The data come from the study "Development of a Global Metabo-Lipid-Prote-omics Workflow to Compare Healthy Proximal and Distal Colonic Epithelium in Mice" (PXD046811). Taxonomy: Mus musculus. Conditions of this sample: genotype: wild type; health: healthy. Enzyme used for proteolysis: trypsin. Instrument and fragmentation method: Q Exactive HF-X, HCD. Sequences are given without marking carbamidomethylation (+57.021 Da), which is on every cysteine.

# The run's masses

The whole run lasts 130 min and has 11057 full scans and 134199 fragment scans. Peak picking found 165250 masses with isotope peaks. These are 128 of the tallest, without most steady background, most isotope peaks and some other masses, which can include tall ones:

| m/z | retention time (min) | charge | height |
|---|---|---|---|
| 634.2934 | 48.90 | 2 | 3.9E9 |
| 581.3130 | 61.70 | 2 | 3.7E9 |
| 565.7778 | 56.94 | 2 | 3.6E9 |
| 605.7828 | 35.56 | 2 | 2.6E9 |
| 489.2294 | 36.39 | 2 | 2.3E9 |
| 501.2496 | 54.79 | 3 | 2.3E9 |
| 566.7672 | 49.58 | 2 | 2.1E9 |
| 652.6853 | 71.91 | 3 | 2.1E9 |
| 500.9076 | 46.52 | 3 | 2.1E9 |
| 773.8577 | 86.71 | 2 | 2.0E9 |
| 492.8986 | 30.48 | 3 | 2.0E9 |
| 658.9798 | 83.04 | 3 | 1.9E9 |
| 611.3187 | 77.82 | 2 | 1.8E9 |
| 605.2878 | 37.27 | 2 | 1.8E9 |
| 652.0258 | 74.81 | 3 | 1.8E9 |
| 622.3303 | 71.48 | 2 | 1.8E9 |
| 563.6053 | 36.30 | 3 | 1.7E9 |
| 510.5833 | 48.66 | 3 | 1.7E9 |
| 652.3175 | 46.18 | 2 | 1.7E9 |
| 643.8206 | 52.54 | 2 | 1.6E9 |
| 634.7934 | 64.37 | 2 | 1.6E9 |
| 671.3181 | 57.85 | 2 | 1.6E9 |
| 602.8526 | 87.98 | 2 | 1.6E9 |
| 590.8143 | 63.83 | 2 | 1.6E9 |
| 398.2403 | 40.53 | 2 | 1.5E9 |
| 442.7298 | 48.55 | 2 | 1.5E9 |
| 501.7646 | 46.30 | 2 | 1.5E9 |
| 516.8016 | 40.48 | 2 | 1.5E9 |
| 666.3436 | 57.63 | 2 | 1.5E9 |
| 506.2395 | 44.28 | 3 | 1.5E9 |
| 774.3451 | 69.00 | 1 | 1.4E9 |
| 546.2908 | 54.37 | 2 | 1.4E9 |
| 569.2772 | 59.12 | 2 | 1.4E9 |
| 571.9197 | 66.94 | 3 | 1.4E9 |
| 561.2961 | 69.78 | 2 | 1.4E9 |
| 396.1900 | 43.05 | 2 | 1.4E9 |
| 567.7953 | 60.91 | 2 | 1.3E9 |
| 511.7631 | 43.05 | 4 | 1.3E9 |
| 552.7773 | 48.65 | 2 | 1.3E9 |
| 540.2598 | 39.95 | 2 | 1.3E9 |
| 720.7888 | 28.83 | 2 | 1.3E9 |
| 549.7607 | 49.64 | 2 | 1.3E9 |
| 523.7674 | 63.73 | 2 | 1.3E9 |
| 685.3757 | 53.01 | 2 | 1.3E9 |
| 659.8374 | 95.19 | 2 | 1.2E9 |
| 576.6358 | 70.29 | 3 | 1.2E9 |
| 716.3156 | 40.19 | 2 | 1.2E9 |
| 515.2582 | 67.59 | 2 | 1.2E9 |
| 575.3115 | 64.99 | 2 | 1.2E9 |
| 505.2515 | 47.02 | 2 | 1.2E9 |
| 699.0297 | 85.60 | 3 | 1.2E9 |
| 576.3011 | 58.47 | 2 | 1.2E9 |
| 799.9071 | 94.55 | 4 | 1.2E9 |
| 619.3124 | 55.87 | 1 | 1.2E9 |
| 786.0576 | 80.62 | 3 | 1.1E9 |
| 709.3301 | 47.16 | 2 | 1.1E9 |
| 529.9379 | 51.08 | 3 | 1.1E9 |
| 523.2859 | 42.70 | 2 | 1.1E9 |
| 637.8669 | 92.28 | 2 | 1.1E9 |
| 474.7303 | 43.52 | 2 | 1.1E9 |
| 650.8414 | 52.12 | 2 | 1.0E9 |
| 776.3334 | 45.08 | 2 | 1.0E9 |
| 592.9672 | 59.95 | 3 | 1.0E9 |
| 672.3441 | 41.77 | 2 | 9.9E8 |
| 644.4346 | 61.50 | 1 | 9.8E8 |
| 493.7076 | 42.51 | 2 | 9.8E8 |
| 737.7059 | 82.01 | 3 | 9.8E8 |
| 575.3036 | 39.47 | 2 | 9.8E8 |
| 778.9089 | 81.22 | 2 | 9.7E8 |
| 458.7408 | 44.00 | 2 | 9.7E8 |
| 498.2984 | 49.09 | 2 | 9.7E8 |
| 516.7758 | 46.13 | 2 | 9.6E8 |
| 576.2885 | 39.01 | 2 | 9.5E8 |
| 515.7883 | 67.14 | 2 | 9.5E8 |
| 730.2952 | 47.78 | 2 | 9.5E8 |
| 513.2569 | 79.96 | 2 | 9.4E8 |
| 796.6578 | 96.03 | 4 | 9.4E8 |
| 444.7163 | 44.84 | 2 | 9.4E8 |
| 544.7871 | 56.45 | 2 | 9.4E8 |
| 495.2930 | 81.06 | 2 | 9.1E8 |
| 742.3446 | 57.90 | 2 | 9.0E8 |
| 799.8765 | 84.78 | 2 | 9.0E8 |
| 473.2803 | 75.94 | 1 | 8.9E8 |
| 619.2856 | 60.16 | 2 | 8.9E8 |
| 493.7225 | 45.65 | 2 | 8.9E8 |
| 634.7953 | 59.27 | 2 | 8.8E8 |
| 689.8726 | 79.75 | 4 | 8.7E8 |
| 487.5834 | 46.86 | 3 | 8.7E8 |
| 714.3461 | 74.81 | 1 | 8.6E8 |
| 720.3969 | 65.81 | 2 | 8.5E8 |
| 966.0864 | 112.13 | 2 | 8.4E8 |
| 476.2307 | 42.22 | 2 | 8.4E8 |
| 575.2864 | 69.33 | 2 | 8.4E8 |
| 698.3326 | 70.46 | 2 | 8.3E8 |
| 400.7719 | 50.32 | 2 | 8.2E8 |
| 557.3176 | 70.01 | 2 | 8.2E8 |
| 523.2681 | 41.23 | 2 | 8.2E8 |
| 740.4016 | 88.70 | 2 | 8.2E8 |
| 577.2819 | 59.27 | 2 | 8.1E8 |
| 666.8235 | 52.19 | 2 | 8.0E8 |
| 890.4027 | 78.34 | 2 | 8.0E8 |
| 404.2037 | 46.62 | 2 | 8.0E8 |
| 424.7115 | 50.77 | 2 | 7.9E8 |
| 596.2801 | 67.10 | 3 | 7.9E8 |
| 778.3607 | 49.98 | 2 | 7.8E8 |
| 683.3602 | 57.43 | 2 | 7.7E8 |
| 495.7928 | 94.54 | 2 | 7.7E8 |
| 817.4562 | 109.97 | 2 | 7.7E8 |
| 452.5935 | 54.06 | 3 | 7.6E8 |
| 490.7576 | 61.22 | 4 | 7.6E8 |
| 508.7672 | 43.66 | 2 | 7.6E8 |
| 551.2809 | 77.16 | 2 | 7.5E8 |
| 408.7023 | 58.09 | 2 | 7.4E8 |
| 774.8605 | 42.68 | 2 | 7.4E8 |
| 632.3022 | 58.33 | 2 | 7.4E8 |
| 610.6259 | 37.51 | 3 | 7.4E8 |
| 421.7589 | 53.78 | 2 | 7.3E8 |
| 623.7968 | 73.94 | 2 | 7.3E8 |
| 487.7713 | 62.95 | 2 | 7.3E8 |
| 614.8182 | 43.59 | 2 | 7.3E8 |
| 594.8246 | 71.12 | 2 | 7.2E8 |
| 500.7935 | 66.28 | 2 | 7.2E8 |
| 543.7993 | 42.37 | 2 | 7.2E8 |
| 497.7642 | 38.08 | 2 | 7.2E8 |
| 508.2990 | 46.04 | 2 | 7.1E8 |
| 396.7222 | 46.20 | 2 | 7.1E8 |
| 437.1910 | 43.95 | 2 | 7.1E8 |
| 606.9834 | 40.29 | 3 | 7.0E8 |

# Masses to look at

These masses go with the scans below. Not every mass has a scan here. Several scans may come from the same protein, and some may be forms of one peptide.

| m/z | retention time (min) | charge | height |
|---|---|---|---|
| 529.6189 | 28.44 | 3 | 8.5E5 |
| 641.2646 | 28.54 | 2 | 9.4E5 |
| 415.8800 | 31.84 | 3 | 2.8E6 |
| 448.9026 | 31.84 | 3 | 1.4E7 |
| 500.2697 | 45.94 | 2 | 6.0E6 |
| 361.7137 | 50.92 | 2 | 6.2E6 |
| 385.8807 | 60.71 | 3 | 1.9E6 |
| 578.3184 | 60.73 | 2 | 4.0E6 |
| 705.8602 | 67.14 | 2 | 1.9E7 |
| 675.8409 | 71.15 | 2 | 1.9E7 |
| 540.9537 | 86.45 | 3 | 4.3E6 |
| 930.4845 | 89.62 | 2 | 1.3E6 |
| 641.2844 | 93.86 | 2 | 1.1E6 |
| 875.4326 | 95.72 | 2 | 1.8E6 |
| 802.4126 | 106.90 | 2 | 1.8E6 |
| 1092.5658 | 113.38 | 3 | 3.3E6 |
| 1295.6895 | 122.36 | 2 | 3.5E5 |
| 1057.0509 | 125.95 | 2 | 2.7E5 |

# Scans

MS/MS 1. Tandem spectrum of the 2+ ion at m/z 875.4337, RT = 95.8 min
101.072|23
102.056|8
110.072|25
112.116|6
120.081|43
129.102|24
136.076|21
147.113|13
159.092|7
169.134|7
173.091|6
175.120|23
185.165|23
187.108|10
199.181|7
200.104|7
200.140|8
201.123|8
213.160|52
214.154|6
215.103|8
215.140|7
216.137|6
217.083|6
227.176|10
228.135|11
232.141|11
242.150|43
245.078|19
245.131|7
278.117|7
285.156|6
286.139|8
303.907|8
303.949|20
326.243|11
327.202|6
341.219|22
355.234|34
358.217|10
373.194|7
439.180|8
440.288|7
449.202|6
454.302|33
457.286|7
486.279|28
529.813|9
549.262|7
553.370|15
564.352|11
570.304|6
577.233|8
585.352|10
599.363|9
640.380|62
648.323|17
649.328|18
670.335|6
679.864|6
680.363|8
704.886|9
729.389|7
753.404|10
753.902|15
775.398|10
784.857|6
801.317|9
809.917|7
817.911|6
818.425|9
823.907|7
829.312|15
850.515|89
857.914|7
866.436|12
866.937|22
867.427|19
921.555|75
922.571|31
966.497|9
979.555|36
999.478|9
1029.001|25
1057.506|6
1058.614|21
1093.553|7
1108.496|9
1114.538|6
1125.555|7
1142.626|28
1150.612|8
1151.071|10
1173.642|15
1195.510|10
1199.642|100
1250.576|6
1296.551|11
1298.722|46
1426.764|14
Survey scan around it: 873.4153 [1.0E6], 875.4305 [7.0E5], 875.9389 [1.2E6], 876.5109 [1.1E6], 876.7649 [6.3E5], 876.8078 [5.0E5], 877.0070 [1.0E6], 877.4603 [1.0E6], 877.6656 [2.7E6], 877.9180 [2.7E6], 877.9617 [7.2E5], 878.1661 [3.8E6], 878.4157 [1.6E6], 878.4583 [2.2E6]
Proposed peptide: DEFNADHPFIYIIR, 0.99
Protein: Serpin B5 (Serpinb5, P70124)
Annotation: 102.056 = immonium E, 110.072 = immonium H, 120.081 = immonium F, 136.076 = immonium Y, 175.120 = y1, 217.083 = a2, 245.078 = b2, 529.813 = y8²⁺, 564.352 = y4, 577.233 = b5, 679.864 = y11²⁺, 680.363 = y11²⁺ 13C, 753.404 = y12²⁺, 753.902 = y12²⁺ 13C, 801.317 = a7, 817.911 = y13²⁺, 829.312 = b7, 866.436 = prec-H2O²⁺, 866.937 = prec-H2O²⁺ 13C, 921.555 = y7, 1058.614 = y8, 1173.642 = y9

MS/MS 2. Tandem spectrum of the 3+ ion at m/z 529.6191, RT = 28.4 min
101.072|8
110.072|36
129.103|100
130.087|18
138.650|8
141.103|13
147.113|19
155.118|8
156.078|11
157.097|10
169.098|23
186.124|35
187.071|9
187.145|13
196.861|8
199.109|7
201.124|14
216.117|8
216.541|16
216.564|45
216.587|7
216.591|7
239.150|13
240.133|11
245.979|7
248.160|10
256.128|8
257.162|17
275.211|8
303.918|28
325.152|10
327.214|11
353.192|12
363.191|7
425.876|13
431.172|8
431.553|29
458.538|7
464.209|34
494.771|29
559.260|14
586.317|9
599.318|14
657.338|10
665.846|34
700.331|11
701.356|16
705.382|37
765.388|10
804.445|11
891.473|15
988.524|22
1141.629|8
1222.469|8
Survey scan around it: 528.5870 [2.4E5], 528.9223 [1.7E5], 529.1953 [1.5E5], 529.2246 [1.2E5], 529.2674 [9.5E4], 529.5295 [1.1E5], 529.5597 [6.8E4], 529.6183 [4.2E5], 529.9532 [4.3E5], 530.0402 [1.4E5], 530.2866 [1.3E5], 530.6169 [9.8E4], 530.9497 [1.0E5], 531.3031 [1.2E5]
Proposed peptide: GKAPASSPSVSEDVKK, 0.99
Protein: Solute carrier family 4 (anion exchanger), member 1, adaptor protein (Slc4a1ap, E9PX68)
Annotation: 129.103 = y1-H2O, 130.087 = y1-NH3, 147.113 = y1, 169.098 = b2-NH3, 186.124 = b2, 239.150 = b3-H2O, 240.133 = b3-NH3, 256.128 = int PAS, 257.162 = b3, 275.211 = y2, 353.192 = y6²⁺, 494.771 = y9²⁺, 599.318 = b7, 657.338 = y13-NH3²⁺, 665.846 = y13²⁺, 701.356 = y14²⁺, 705.382 = y6, 765.388 = b9-H2O, 804.445 = y7, 891.473 = y8, 988.524 = y9

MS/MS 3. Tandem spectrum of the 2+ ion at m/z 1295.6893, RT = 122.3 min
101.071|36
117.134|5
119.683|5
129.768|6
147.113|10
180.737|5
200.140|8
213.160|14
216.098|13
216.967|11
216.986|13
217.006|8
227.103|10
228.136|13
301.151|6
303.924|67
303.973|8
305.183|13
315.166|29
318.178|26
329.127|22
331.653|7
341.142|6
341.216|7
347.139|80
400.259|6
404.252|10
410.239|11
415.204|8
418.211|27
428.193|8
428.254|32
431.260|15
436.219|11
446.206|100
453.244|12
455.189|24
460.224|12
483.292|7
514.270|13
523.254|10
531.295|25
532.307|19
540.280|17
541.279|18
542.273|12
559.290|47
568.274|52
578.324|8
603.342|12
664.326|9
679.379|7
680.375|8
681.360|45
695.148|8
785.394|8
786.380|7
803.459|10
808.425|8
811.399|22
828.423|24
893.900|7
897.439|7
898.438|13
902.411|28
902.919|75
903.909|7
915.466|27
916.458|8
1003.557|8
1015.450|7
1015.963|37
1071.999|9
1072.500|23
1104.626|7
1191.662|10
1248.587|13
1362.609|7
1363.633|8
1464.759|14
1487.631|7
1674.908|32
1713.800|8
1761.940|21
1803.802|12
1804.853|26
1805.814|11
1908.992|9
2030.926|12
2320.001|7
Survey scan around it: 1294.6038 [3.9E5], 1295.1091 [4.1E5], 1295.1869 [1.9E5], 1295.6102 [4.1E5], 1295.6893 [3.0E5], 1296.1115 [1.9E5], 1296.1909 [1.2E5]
Proposed peptide: DPAGNILFSPICLSTSLSLAQVGTK at M+1, 0.99
Protein: Serpin B5 (Serpinb5, P70124)
Annotation: 101.071 = immonium Q, 147.113 = y1, 305.183 = y3, 341.142 = b4, 341.216 = int NIL, 404.252 = y4, 453.244 = int PAGNI, 455.189 = b5, 532.307 = y5, 540.280 = a6, 541.279 = a6 13C, 568.274 = b6, 603.342 = y6, 664.326 = b7-NH3, 681.360 = b7, 803.459 = y8, 811.399 = b8-NH3, 828.423 = b8, 897.439 = b9-H2O, 898.438 = b9-NH3, 915.466 = b9, 1104.626 = y11, 1191.662 = y12, 1464.759 = y14, 1674.908 = y16, 1761.940 = y17, 1908.992 = y18

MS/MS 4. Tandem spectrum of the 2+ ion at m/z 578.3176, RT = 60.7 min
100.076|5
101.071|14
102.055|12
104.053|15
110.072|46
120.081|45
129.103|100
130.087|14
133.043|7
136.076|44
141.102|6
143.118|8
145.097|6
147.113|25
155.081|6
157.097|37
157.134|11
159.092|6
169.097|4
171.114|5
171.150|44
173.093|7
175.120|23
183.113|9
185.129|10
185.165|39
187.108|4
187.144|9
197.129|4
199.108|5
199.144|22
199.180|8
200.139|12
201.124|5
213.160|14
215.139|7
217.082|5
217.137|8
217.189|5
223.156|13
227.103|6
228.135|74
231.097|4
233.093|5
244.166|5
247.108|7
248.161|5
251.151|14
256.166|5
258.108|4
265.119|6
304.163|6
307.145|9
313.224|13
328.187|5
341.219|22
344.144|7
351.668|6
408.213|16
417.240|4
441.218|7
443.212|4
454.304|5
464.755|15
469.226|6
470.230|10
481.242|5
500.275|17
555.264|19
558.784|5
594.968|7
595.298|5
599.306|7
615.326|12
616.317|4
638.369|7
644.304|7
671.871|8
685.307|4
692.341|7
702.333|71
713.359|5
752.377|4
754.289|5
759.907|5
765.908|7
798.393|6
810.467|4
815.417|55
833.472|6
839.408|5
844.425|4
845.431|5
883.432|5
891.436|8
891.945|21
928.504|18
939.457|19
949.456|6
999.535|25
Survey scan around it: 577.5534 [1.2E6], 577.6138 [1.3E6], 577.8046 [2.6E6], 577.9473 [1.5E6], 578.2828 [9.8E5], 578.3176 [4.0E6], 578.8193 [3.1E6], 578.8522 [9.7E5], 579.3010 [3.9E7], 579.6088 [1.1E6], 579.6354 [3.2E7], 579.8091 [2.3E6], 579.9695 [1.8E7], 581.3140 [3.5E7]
Proposed peptide: GVALIFNHER, 0.99
Protein: Caspase-6 (Casp6, O08738)
Annotation: 102.055 = immonium E, 110.072 = immonium H, 120.081 = immonium F, 129.103 = a2, 143.118 = int VA-CO, 157.097 = b2, 157.134 = int AL-CO, 171.114 = int VA, 175.120 = y1, 185.129 = int AL, 200.139 = a3, 228.135 = b3, 304.163 = y2, 313.224 = a4, 341.219 = b4, 351.668 = y5²⁺, 408.213 = y6²⁺, 441.218 = y3, 454.304 = b5, 464.755 = y7²⁺, 500.275 = y8²⁺, 555.264 = y4, 685.307 = y5-NH3, 702.333 = y5, 798.393 = y6-NH3, 815.417 = y6, 928.504 = y7, 999.535 = y8
Probably mixed in: VGVVDEVVPEDQVHSK/3 at m/z 579.30, with 147.113 = y1, 256.166 = b3, 599.306 = b6, 713.359 = y6, 939.457 = y8

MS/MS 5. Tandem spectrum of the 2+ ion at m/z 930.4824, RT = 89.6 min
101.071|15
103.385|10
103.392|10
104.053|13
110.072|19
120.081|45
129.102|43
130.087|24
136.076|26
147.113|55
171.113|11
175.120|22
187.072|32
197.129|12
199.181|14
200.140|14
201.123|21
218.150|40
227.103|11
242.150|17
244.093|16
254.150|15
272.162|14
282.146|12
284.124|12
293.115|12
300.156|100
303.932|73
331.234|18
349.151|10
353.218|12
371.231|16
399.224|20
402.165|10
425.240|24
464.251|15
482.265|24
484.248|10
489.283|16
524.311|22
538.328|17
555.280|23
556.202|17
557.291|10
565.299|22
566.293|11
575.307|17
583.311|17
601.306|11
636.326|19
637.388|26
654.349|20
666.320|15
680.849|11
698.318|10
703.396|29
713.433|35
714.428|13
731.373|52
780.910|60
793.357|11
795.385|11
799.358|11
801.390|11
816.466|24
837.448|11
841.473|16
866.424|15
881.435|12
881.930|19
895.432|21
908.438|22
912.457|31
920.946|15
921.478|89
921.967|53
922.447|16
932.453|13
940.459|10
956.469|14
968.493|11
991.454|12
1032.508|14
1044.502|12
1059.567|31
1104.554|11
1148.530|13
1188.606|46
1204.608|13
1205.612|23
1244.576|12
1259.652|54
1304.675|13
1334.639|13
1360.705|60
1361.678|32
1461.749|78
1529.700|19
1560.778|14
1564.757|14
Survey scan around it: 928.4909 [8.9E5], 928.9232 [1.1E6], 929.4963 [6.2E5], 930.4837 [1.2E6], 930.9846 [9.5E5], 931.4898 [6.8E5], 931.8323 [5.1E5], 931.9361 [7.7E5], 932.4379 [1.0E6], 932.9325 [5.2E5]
Proposed peptide: EGIVTTAEQDIKEDIAK, 0.99
Protein: Heat shock protein 75 kDa, mitochondrial (Trap1, Q9CQN1)
Annotation: 101.071 = immonium Q, 129.102 = y1-H2O, 130.087 = y1-NH3, 147.113 = y1, 171.113 = int GI, 187.072 = b2, 200.140 = y2-H2O, 201.123 = y2-NH3, 218.150 = y2, 244.093 = int QD, 272.162 = a3, 282.146 = b3-H2O, 300.156 = b3, 331.234 = y3, 371.231 = a4, 399.224 = b4, 482.265 = b5-H2O, 557.291 = y5-H2O, 575.307 = y5, 583.311 = b6-H2O, 654.349 = b7-H2O, 680.849 = y12²⁺, 703.396 = y6, 731.373 = y13²⁺, 780.910 = y14²⁺, 801.390 = b8, 816.466 = y7, 837.448 = y15²⁺, 921.478 = prec-H2O²⁺, 921.967 = prec-NH3²⁺, 1044.502 = b10, 1059.567 = y9, 1188.606 = y10, 1259.652 = y11, 1360.705 = y12, 1461.749 = y13

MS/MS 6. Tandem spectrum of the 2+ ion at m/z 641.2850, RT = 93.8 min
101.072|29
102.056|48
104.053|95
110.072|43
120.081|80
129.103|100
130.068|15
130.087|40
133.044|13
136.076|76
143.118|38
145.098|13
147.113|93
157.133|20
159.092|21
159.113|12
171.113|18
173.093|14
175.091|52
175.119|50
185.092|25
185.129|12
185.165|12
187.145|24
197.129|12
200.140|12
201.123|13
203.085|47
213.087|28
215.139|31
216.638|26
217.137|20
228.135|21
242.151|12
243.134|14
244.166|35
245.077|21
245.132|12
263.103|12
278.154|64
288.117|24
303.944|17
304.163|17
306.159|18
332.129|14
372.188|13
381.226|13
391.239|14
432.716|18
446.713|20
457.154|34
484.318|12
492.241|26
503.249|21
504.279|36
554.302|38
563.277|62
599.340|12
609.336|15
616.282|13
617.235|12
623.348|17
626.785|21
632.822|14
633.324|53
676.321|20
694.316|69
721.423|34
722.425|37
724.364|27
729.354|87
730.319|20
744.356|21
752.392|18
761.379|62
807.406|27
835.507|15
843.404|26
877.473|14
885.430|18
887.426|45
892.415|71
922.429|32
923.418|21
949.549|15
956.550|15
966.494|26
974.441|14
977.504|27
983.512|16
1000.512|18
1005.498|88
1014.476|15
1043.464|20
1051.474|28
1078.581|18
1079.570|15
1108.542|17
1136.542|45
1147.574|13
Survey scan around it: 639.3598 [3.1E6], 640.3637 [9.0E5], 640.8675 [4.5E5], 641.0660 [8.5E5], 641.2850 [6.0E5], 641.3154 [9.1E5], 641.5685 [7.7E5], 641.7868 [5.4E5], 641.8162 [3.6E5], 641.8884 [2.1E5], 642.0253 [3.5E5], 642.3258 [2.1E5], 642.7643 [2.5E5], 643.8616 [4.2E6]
Proposed peptide: ETEDLMAWMR, 0.99
Protein: Heat shock protein 75 kDa, mitochondrial (Trap1, Q9CQN1)
Annotation: 102.056 = a1, 104.053 = immonium M, 159.092 = immonium W, 175.119 = y1, 213.087 = b2-H2O, 306.159 = y2, 457.154 = b4-H2O, 492.241 = y3, 563.277 = y4, 694.316 = y5, 807.406 = y6, 922.429 = y7, 1051.474 = y8

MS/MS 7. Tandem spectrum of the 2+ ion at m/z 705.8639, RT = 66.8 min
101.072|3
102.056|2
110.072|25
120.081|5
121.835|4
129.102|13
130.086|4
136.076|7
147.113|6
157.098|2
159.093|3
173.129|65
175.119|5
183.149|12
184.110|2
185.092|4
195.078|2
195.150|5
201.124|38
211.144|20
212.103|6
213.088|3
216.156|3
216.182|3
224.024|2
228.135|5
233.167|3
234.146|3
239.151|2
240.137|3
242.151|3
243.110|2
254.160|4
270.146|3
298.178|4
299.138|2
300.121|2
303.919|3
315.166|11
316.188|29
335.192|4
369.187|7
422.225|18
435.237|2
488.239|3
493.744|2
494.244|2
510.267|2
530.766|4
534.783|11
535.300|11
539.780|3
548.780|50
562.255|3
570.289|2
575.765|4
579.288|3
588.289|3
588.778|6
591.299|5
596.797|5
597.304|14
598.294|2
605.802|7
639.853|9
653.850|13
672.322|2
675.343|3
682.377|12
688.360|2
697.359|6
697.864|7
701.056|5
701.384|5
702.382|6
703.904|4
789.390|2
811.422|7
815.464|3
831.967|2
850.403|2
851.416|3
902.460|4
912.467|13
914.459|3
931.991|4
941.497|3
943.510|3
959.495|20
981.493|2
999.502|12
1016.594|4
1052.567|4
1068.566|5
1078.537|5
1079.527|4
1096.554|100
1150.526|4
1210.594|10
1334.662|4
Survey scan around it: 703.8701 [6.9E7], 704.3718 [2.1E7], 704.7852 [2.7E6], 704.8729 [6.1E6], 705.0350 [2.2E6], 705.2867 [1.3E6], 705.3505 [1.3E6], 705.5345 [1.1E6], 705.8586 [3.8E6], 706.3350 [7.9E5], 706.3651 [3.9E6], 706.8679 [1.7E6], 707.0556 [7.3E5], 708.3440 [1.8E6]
Proposed peptide: SLNPSTEFISSTK, 0.90
Protein: Serpin B5 (Serpinb5, P70124)
Annotation: 102.056 = immonium E, 120.081 = immonium F, 129.102 = y1-H2O, 130.086 = y1-NH3, 147.113 = y1, 157.098 = int PS-CO, 173.129 = a2, 184.110 = int NP-CO, 185.092 = int PS, 201.124 = b2, 212.103 = int NP, 228.135 = int LN, 315.166 = b3, 335.192 = y3, 422.225 = y4, 539.780 = y10-H2O²⁺, 548.780 = y10²⁺, 562.255 = int PSTEF, 596.797 = y11-H2O²⁺, 605.802 = y11²⁺, 682.377 = y6, 811.422 = y7, 912.467 = y8, 981.493 = y9-H2O, 999.502 = y9, 1078.537 = y10-H2O, 1079.527 = y10-NH3, 1096.554 = y10, 1210.594 = y11

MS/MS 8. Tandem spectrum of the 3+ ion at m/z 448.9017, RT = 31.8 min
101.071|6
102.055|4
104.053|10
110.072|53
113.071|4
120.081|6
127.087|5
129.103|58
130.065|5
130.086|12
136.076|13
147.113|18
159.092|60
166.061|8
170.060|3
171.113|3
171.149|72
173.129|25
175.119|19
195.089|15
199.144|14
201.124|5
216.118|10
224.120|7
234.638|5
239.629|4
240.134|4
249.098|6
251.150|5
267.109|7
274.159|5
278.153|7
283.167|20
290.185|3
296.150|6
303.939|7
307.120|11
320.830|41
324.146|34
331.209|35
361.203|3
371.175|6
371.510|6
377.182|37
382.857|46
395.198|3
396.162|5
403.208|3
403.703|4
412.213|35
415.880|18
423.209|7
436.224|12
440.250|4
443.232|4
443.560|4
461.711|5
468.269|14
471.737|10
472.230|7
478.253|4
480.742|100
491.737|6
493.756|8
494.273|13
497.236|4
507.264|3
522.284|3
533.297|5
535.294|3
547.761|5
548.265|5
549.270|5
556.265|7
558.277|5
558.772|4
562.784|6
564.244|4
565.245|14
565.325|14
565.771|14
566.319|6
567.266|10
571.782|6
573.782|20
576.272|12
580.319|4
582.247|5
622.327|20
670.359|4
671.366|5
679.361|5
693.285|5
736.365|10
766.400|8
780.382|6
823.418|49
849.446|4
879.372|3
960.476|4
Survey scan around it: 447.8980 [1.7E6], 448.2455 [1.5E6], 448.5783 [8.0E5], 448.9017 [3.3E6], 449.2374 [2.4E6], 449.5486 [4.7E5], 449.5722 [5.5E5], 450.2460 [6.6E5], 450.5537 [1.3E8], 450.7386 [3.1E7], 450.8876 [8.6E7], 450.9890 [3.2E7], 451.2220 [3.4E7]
Proposed peptide: VVWHGSNPHGVR, 0.99
Protein: Collagen alpha-1(XV) chain (Col15a1, O35206)
Annotation: 110.072 = immonium H, 159.092 = immonium W, 171.149 = a2, 175.119 = y1, 195.089 = int HG, 199.144 = b2, 234.638 = y4²⁺, 283.167 = y5²⁺, 296.150 = int WH-CO, 320.830 = y9³⁺, 324.146 = int WH, 331.209 = y3, 382.857 = y10³⁺, 396.162 = int HGSN, 403.208 = y8-H2O²⁺, 403.703 = y8-NH3²⁺, 412.213 = y8²⁺, 415.880 = y11³⁺, 443.232 = prec-NH3³⁺, 468.269 = y4, 471.737 = y9-H2O²⁺, 472.230 = y9-NH3²⁺, 480.742 = y9²⁺, 522.284 = b4, 565.325 = y5, 573.782 = y10²⁺, 679.361 = y6, 766.400 = y7, 780.382 = b7, 823.418 = y8, 960.476 = y9
Probably mixed in: VKEHINSVSAMK/3 at m/z 448.24, with 147.113 = y1, 278.153 = y2, 436.224 = y4, 494.273 = b4, 535.294 = y5, 622.327 = y6, 736.365 = y7, 849.446 = y8

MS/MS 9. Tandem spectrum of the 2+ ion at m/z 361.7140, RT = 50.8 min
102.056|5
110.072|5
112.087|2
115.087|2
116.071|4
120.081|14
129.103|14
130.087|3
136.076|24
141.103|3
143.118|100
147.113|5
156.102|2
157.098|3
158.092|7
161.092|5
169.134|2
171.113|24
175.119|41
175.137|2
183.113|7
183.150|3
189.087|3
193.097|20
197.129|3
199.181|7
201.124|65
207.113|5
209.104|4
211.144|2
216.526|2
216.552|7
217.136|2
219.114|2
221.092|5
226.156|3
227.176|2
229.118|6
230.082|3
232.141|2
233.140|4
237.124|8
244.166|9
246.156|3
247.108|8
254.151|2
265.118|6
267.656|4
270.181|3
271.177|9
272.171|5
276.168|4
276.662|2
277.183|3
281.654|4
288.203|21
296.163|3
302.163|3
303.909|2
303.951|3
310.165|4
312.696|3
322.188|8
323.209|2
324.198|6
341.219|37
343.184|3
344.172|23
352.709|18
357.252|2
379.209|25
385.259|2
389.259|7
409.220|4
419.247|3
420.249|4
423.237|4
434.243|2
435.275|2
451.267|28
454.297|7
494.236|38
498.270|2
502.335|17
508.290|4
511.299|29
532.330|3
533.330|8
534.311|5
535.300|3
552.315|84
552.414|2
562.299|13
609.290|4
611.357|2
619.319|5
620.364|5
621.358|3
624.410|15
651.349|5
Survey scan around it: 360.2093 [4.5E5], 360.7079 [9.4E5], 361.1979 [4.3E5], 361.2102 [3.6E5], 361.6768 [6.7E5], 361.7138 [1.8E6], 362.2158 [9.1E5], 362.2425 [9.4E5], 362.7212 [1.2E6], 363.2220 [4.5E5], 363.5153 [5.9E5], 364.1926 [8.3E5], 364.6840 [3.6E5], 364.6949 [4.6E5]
Proposed peptide: GLPGPPGK, 0.30
Protein: Collagen alpha-1(XV) chain (Col15a1, O35206) (or a close relative), if the peptide is right
Annotation: 129.103 = y1-H2O, 130.087 = y1-NH3, 143.118 = a2, 147.113 = y1, 171.113 = b2, 276.662 = y6²⁺, 352.709 = prec-H2O²⁺, 552.315 = y6

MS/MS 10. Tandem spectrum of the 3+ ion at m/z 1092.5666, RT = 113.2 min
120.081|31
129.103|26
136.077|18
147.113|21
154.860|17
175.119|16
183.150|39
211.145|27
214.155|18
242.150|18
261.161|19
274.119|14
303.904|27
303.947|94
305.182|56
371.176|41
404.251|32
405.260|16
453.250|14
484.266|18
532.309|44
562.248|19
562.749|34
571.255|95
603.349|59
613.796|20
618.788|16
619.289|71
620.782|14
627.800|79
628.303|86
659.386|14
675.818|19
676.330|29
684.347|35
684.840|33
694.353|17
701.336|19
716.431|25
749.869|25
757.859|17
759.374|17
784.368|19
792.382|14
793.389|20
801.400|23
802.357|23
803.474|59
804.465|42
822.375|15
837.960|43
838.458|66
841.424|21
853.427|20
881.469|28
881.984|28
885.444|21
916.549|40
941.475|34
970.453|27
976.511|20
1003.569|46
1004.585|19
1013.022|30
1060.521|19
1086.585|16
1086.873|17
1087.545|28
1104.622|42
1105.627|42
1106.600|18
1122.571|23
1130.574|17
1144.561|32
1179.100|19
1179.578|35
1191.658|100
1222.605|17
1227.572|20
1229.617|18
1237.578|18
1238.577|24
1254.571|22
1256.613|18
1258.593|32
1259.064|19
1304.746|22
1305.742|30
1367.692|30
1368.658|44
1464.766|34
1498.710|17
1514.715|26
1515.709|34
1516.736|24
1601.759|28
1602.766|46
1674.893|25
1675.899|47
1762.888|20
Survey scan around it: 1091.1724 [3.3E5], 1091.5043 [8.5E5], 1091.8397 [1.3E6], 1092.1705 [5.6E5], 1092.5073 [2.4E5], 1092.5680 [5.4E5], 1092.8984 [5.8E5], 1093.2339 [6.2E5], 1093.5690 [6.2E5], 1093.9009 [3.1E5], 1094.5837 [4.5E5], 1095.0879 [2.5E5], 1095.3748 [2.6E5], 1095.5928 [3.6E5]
Proposed peptide: QLCERDPAGNILFSPICLSTSLSLAQVGTK, 0.99
Protein: Serpin B5 (Serpinb5, P70124)
Annotation: 120.081 = immonium F, 129.103 = y1-H2O, 147.113 = y1, 183.150 = int PI-CO, 211.145 = int PI, 214.155 = a2, 242.150 = b2, 261.161 = int LF, 305.182 = y3, 371.176 = int PIC, 404.251 = y4, 453.250 = int PAGNI, 532.309 = y5, 562.248 = b10-H2O²⁺, 562.749 = b10-NH3²⁺, 571.255 = b10²⁺, 603.349 = y6, 618.788 = b11-H2O²⁺, 619.289 = b11-NH3²⁺, 627.800 = b11²⁺, 628.303 = b11²⁺ 13C, 675.818 = b12-NH3²⁺, 684.347 = b12²⁺, 716.431 = y7, 792.382 = b14-H2O²⁺, 801.400 = b14²⁺, 802.357 = b6, 803.474 = y8, 837.960 = y16²⁺, 838.458 = y16²⁺ 13C, 881.469 = y17²⁺, 916.549 = y9, 970.453 = b8, 1003.569 = y10, 1086.873 = prec-NH3³⁺, 1104.622 = y11, 1105.627 = y11 13C, 1191.658 = y12, 1237.578 = b11-NH3, 1238.577 = b11-NH3 13C, 1254.571 = b11, 1304.746 = y13, 1305.742 = y13 13C, 1367.692 = b12, 1464.766 = y14, 1514.715 = b13, 1515.709 = b13 13C, 1601.759 = b14, 1602.766 = b14 13C, 1674.893 = y16, 1675.899 = y16 13C

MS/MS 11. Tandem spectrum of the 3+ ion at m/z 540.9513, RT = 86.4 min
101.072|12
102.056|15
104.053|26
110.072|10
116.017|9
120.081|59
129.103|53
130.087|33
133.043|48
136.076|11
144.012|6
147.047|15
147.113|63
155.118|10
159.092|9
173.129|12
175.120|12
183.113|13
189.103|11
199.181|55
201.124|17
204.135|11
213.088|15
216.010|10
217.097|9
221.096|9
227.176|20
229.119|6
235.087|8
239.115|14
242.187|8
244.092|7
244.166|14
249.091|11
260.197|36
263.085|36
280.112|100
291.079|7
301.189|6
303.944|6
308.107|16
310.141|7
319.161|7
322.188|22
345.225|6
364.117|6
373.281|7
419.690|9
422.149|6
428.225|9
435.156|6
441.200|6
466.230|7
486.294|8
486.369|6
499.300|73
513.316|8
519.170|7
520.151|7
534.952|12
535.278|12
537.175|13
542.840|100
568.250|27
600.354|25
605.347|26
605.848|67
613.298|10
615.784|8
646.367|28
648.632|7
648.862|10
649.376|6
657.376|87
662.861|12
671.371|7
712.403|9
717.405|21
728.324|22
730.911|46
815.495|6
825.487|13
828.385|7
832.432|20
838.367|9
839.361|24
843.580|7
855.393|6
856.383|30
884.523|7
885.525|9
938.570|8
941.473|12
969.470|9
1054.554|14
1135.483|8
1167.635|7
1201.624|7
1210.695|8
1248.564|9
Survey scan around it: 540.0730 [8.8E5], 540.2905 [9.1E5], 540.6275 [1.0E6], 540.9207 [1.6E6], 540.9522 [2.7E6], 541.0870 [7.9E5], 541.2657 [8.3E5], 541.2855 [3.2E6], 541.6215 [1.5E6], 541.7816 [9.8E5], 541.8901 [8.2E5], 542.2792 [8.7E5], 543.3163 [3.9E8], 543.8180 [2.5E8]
Proposed peptide: CFNDLRAEELLLK, 0.99
Protein: Caspase-6 (Casp6, O08738)
Annotation: 102.056 = immonium E, 120.081 = immonium F, 129.103 = y1-H2O, 130.087 = y1-NH3, 133.043 = a1, 147.113 = y1, 199.181 = int LL-CO, 201.124 = int DL-CO, 227.176 = int LL, 229.119 = int DL, 242.187 = y2-H2O, 260.197 = y2, 280.112 = a2, 308.107 = b2, 373.281 = y3, 422.149 = b3, 486.294 = y8²⁺, 486.369 = y4, 519.170 = b4-H2O, 520.151 = b4-NH3, 534.952 = prec-H2O³⁺, 535.278 = prec-NH3³⁺, 537.175 = b4, 542.840 = y9²⁺, 568.250 = b9²⁺, 600.354 = y10²⁺, 615.784 = b10-H2O²⁺, 648.862 = y11-NH3²⁺, 657.376 = y11²⁺, 730.911 = y12²⁺, 815.495 = y7, 1135.483 = b9, 1248.564 = b10

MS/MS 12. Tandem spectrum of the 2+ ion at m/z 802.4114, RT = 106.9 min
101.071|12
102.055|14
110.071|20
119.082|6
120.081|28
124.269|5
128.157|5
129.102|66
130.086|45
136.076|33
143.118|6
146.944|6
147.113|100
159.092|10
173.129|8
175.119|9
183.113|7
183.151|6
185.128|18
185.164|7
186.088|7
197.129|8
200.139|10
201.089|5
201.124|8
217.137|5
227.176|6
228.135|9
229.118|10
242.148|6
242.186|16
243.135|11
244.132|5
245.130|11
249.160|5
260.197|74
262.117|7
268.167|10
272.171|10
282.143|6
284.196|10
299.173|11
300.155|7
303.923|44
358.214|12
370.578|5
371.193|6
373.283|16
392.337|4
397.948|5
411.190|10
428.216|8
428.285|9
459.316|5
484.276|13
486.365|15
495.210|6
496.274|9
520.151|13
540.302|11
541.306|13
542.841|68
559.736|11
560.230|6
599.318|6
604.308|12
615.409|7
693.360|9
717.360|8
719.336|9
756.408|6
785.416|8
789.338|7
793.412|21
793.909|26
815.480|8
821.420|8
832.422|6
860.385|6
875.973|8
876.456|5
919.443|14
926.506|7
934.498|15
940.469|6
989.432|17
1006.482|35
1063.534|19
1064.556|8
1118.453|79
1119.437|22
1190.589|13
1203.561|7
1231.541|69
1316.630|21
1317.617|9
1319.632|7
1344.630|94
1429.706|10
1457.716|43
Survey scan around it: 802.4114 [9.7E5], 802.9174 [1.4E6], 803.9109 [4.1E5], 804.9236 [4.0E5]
Relative to scan 11, the neutral mass is about 17.02 Da lighter. The peaks in common include that scan's y1, y2, y3, y4, y7 and y9²⁺. Shifted by that mass, divided by the ion's charge: scan 11's b4 to 520.151, b9 to 1118.453, b9²⁺ to 559.736, b10 to 1231.541.
Proposed peptide: CFN[Ammonia-loss]DLRAEELLLK, 0.70
Protein: Caspase-6 (Casp6, O08738), if the peptide is right
Annotation: 102.055 = immonium E, 120.081 = immonium F, 129.102 = y1-H2O, 130.086 = y1-NH3, 147.113 = y1, 201.089 = int AE, 201.124 = int DL-CO, 227.176 = int LL, 229.118 = int DL, 242.186 = y2-H2O, 243.135 = int EL, 260.197 = y2, 373.283 = y3, 486.365 = y4, 495.210 = b8²⁺, 520.151 = b4, 542.841 = y9²⁺, 559.736 = b9²⁺, 615.409 = y5, 789.338 = b6, 793.412 = prec-H2O²⁺, 793.909 = prec-NH3²⁺, 815.480 = y7, 860.385 = b7, 1118.453 = b9, 1231.541 = b10, 1316.630 = a11, 1344.630 = b11, 1457.716 = b12

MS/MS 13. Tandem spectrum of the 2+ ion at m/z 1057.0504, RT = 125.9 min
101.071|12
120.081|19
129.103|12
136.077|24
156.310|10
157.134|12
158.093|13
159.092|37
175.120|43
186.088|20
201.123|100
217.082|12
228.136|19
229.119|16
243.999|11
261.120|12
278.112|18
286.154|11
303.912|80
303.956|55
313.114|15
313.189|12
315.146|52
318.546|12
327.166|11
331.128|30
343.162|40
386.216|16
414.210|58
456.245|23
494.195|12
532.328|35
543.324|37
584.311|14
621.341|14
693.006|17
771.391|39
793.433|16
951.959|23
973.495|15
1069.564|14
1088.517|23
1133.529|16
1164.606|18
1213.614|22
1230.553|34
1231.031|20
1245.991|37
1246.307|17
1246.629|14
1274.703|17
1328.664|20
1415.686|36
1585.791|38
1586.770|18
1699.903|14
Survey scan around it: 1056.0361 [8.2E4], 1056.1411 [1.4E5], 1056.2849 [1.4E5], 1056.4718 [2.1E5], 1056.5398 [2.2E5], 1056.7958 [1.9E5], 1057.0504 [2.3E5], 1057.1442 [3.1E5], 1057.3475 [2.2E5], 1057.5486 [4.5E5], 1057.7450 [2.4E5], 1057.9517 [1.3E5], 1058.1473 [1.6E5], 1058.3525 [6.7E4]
Proposed peptide: GAWVLGLSDGSYLFNPIFR at M+1, 0.99
Protein: Tripartite motif-containing 12C (Trim12c, D3Z3L3)
Annotation: 101.071 = a2, 120.081 = immonium F, 136.077 = immonium Y, 158.093 = y1-NH3, 159.092 = immonium W, 175.120 = y1, 315.146 = b3, 386.216 = a4, 414.210 = b4, 532.328 = y4, 584.311 = b6, 793.433 = y6, 1069.564 = y8, 1213.614 = y10, 1328.664 = y11, 1415.686 = y12, 1585.791 = y14

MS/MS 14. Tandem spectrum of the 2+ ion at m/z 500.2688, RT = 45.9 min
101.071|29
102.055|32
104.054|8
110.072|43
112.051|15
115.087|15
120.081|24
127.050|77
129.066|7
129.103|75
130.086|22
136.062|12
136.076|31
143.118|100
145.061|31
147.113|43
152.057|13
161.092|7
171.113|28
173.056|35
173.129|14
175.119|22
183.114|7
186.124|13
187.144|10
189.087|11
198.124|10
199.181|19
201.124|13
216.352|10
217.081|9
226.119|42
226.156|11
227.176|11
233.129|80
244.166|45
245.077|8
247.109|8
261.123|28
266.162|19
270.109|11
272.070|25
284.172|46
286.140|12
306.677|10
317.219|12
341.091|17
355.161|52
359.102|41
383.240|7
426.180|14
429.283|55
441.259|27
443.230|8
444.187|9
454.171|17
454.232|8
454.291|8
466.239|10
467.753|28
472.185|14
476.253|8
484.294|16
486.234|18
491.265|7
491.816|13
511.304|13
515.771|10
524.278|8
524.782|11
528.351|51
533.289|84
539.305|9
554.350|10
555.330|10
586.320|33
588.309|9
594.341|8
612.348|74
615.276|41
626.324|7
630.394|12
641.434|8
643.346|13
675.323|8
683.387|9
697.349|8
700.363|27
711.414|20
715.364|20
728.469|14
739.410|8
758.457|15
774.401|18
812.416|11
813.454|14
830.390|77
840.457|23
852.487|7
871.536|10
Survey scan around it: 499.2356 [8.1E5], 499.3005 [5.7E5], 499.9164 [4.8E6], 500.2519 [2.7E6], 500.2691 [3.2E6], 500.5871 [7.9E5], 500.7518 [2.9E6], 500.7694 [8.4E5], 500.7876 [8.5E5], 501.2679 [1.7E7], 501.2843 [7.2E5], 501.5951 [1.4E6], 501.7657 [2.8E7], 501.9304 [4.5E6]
Proposed peptide: CQ[Ammonia-loss]SLVGKPK, 0.90
Protein: Caspase-6 (Casp6, O08738)
Annotation: 129.103 = y1-H2O, 130.086 = y1-NH3, 147.113 = y1, 226.156 = y2-H2O, 244.166 = y2, 272.070 = b2, 341.091 = b3-H2O, 359.102 = b3, 429.283 = y4, 454.171 = b4-H2O, 472.185 = b4, 491.265 = prec-H2O²⁺, 528.351 = y5, 641.434 = y6, 728.469 = y7

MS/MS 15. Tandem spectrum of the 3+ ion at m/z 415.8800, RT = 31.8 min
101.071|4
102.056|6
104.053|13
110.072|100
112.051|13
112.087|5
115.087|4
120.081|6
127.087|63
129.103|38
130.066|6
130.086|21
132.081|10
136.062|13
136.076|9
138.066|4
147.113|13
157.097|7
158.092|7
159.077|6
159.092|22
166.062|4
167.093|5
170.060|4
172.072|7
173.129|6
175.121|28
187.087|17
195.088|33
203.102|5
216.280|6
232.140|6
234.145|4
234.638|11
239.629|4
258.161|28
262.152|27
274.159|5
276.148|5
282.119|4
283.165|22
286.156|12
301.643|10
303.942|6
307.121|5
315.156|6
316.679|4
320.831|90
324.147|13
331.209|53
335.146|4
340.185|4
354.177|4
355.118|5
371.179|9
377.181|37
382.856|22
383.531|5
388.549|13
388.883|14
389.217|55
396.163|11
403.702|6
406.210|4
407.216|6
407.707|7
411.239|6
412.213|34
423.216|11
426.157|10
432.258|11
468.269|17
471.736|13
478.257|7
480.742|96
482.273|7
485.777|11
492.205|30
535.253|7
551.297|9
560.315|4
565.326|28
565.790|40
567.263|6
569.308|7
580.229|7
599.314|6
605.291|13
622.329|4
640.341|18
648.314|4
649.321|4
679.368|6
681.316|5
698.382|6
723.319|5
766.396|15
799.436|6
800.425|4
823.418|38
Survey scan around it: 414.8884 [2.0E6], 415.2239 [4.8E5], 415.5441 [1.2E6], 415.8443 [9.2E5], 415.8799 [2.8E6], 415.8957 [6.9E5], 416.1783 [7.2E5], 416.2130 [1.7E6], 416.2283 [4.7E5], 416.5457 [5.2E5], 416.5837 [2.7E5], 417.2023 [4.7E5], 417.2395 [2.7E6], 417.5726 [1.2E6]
Against scan 8, this peptide measures about 99.07 Da lighter. The two peak together, so the shorter may have broken off the longer in the ion source. The peaks in common include that scan's y5²⁺, y6, y7, y8, y8²⁺, y9²⁺, y9³⁺ and y10³⁺. Moved by the same mass: scan 8's b4 to 423.216 (b3 here), b7 to 681.316 (b6 here).
Proposed peptide: VWHGSNPHGVR, 0.99
Protein: Collagen alpha-1(XV) chain (Col15a1, O35206)
Annotation: 110.072 = immonium H, 112.087 = immonium R-NH3, 158.092 = y1-NH3, 159.092 = immonium W, 175.121 = y1, 203.102 = b3-H2O²⁺, 234.638 = y4²⁺, 258.161 = a2, 282.119 = int HGS, 283.165 = y5²⁺, 286.156 = b2, 320.831 = y9³⁺, 331.209 = y3, 340.185 = y6²⁺, 382.856 = y10³⁺, 396.163 = int HGSN, 403.702 = y8-NH3²⁺, 412.213 = y8²⁺, 423.216 = b3, 468.269 = y4, 471.736 = y9-H2O²⁺, 480.742 = y9²⁺, 565.326 = y5, 567.263 = b5, 679.368 = y6, 681.316 = b6, 766.396 = y7, 823.418 = y8

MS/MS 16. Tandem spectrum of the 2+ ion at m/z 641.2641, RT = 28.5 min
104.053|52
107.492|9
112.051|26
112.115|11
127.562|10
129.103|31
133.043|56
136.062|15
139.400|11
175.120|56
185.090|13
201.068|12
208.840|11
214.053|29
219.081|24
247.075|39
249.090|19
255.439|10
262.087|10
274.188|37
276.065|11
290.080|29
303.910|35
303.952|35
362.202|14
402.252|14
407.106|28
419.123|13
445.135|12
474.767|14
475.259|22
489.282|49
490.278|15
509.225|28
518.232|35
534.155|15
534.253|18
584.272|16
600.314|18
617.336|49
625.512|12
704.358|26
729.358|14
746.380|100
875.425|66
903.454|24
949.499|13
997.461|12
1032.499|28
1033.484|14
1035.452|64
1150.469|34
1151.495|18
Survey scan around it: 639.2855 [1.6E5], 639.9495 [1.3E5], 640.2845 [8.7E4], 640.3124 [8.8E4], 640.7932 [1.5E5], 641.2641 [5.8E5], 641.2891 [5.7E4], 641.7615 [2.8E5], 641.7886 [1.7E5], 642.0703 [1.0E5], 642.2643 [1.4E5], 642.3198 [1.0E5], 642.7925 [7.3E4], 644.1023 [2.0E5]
Proposed peptide: MDCEEQSQVR, 0.99
Protein: Collagen alpha-1(XV) chain (Col15a1, O35206)
Annotation: 104.053 = immonium M, 133.043 = immonium C(cam), 175.120 = y1, 219.081 = a2, 247.075 = b2, 262.087 = int CE-CO, 274.188 = y2, 276.065 = int DC, 290.080 = int CE, 402.252 = y3, 407.106 = b3, 419.123 = int CEE, 489.282 = y4, 509.225 = y8-H2O²⁺, 518.232 = y8²⁺, 534.155 = int DCEE, 600.314 = y5-NH3, 617.336 = y5, 729.358 = y6-NH3, 746.380 = y6, 875.425 = y7, 1035.452 = y8, 1150.469 = y9

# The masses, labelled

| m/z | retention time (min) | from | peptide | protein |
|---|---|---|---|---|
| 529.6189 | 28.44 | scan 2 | GKAPASSPSVSEDVKK | Slc4a1ap |
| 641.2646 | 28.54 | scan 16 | MDCEEQSQVR | Col15a1 |
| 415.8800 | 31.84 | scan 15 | VWHGSNPHGVR | Col15a1 |
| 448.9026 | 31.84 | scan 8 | VVWHGSNPHGVR | Col15a1 |
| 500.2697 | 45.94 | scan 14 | CQ[Ammonia-loss]SLVGKPK | Casp6 |
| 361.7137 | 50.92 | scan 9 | GLPGPPGK (only a guess) | Col15a1 (or a close relative), if the peptide is right |
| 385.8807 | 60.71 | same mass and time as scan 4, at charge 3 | GVALIFNHER | Casp6 |
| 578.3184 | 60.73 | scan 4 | GVALIFNHER | Casp6 |
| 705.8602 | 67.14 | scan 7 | SLNPSTEFISSTK | Serpinb5 |
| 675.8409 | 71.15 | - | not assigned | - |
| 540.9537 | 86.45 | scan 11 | CFNDLRAEELLLK | Casp6 |
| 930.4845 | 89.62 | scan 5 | EGIVTTAEQDIKEDIAK | Trap1 |
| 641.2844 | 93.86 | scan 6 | ETEDLMAWMR | Trap1 |
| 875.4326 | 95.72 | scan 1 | DEFNADHPFIYIIR | Serpinb5 |
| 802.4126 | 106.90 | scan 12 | CFN[Ammonia-loss]DLRAEELLLK (uncertain) | Casp6, if the peptide is right |
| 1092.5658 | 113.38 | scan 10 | QLCERDPAGNILFSPICLSTSLSLAQVGTK | Serpinb5 |
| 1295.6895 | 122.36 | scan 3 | DPAGNILFSPICLSTSLSLAQVGTK at M+1 | Serpinb5 |
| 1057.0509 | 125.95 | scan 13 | GAWVLGLSDGSYLFNPIFR at M+1 | Trim12c |

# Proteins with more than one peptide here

- Scans 1, 3, 7 and 10: 4 peptides of Serpin B5 (Serpinb5, P70124). These scans cover residues 18-47, 97-109 and 346-359 of its 375 residues.
- Scans 4, 11 and 14: 3 peptides of Caspase-6 (Casp6, O08738). These scans cover residues 28-37, 70-82 and 131-139 of its 276 residues. Scan 12 may belong here too.
- Scans 5 and 6: 2 peptides of Heat shock protein 75 kDa, mitochondrial (Trap1, Q9CQN1). These scans cover residues 452-468 and 580-589 of its 706 residues.
- Scans 8, 15 and 16: 3 peptides of Collagen alpha-1(XV) chain (Col15a1, O35206). These scans cover residues 177-186 and 1301-1312 of its 1367 residues. Scan 9 may belong here too.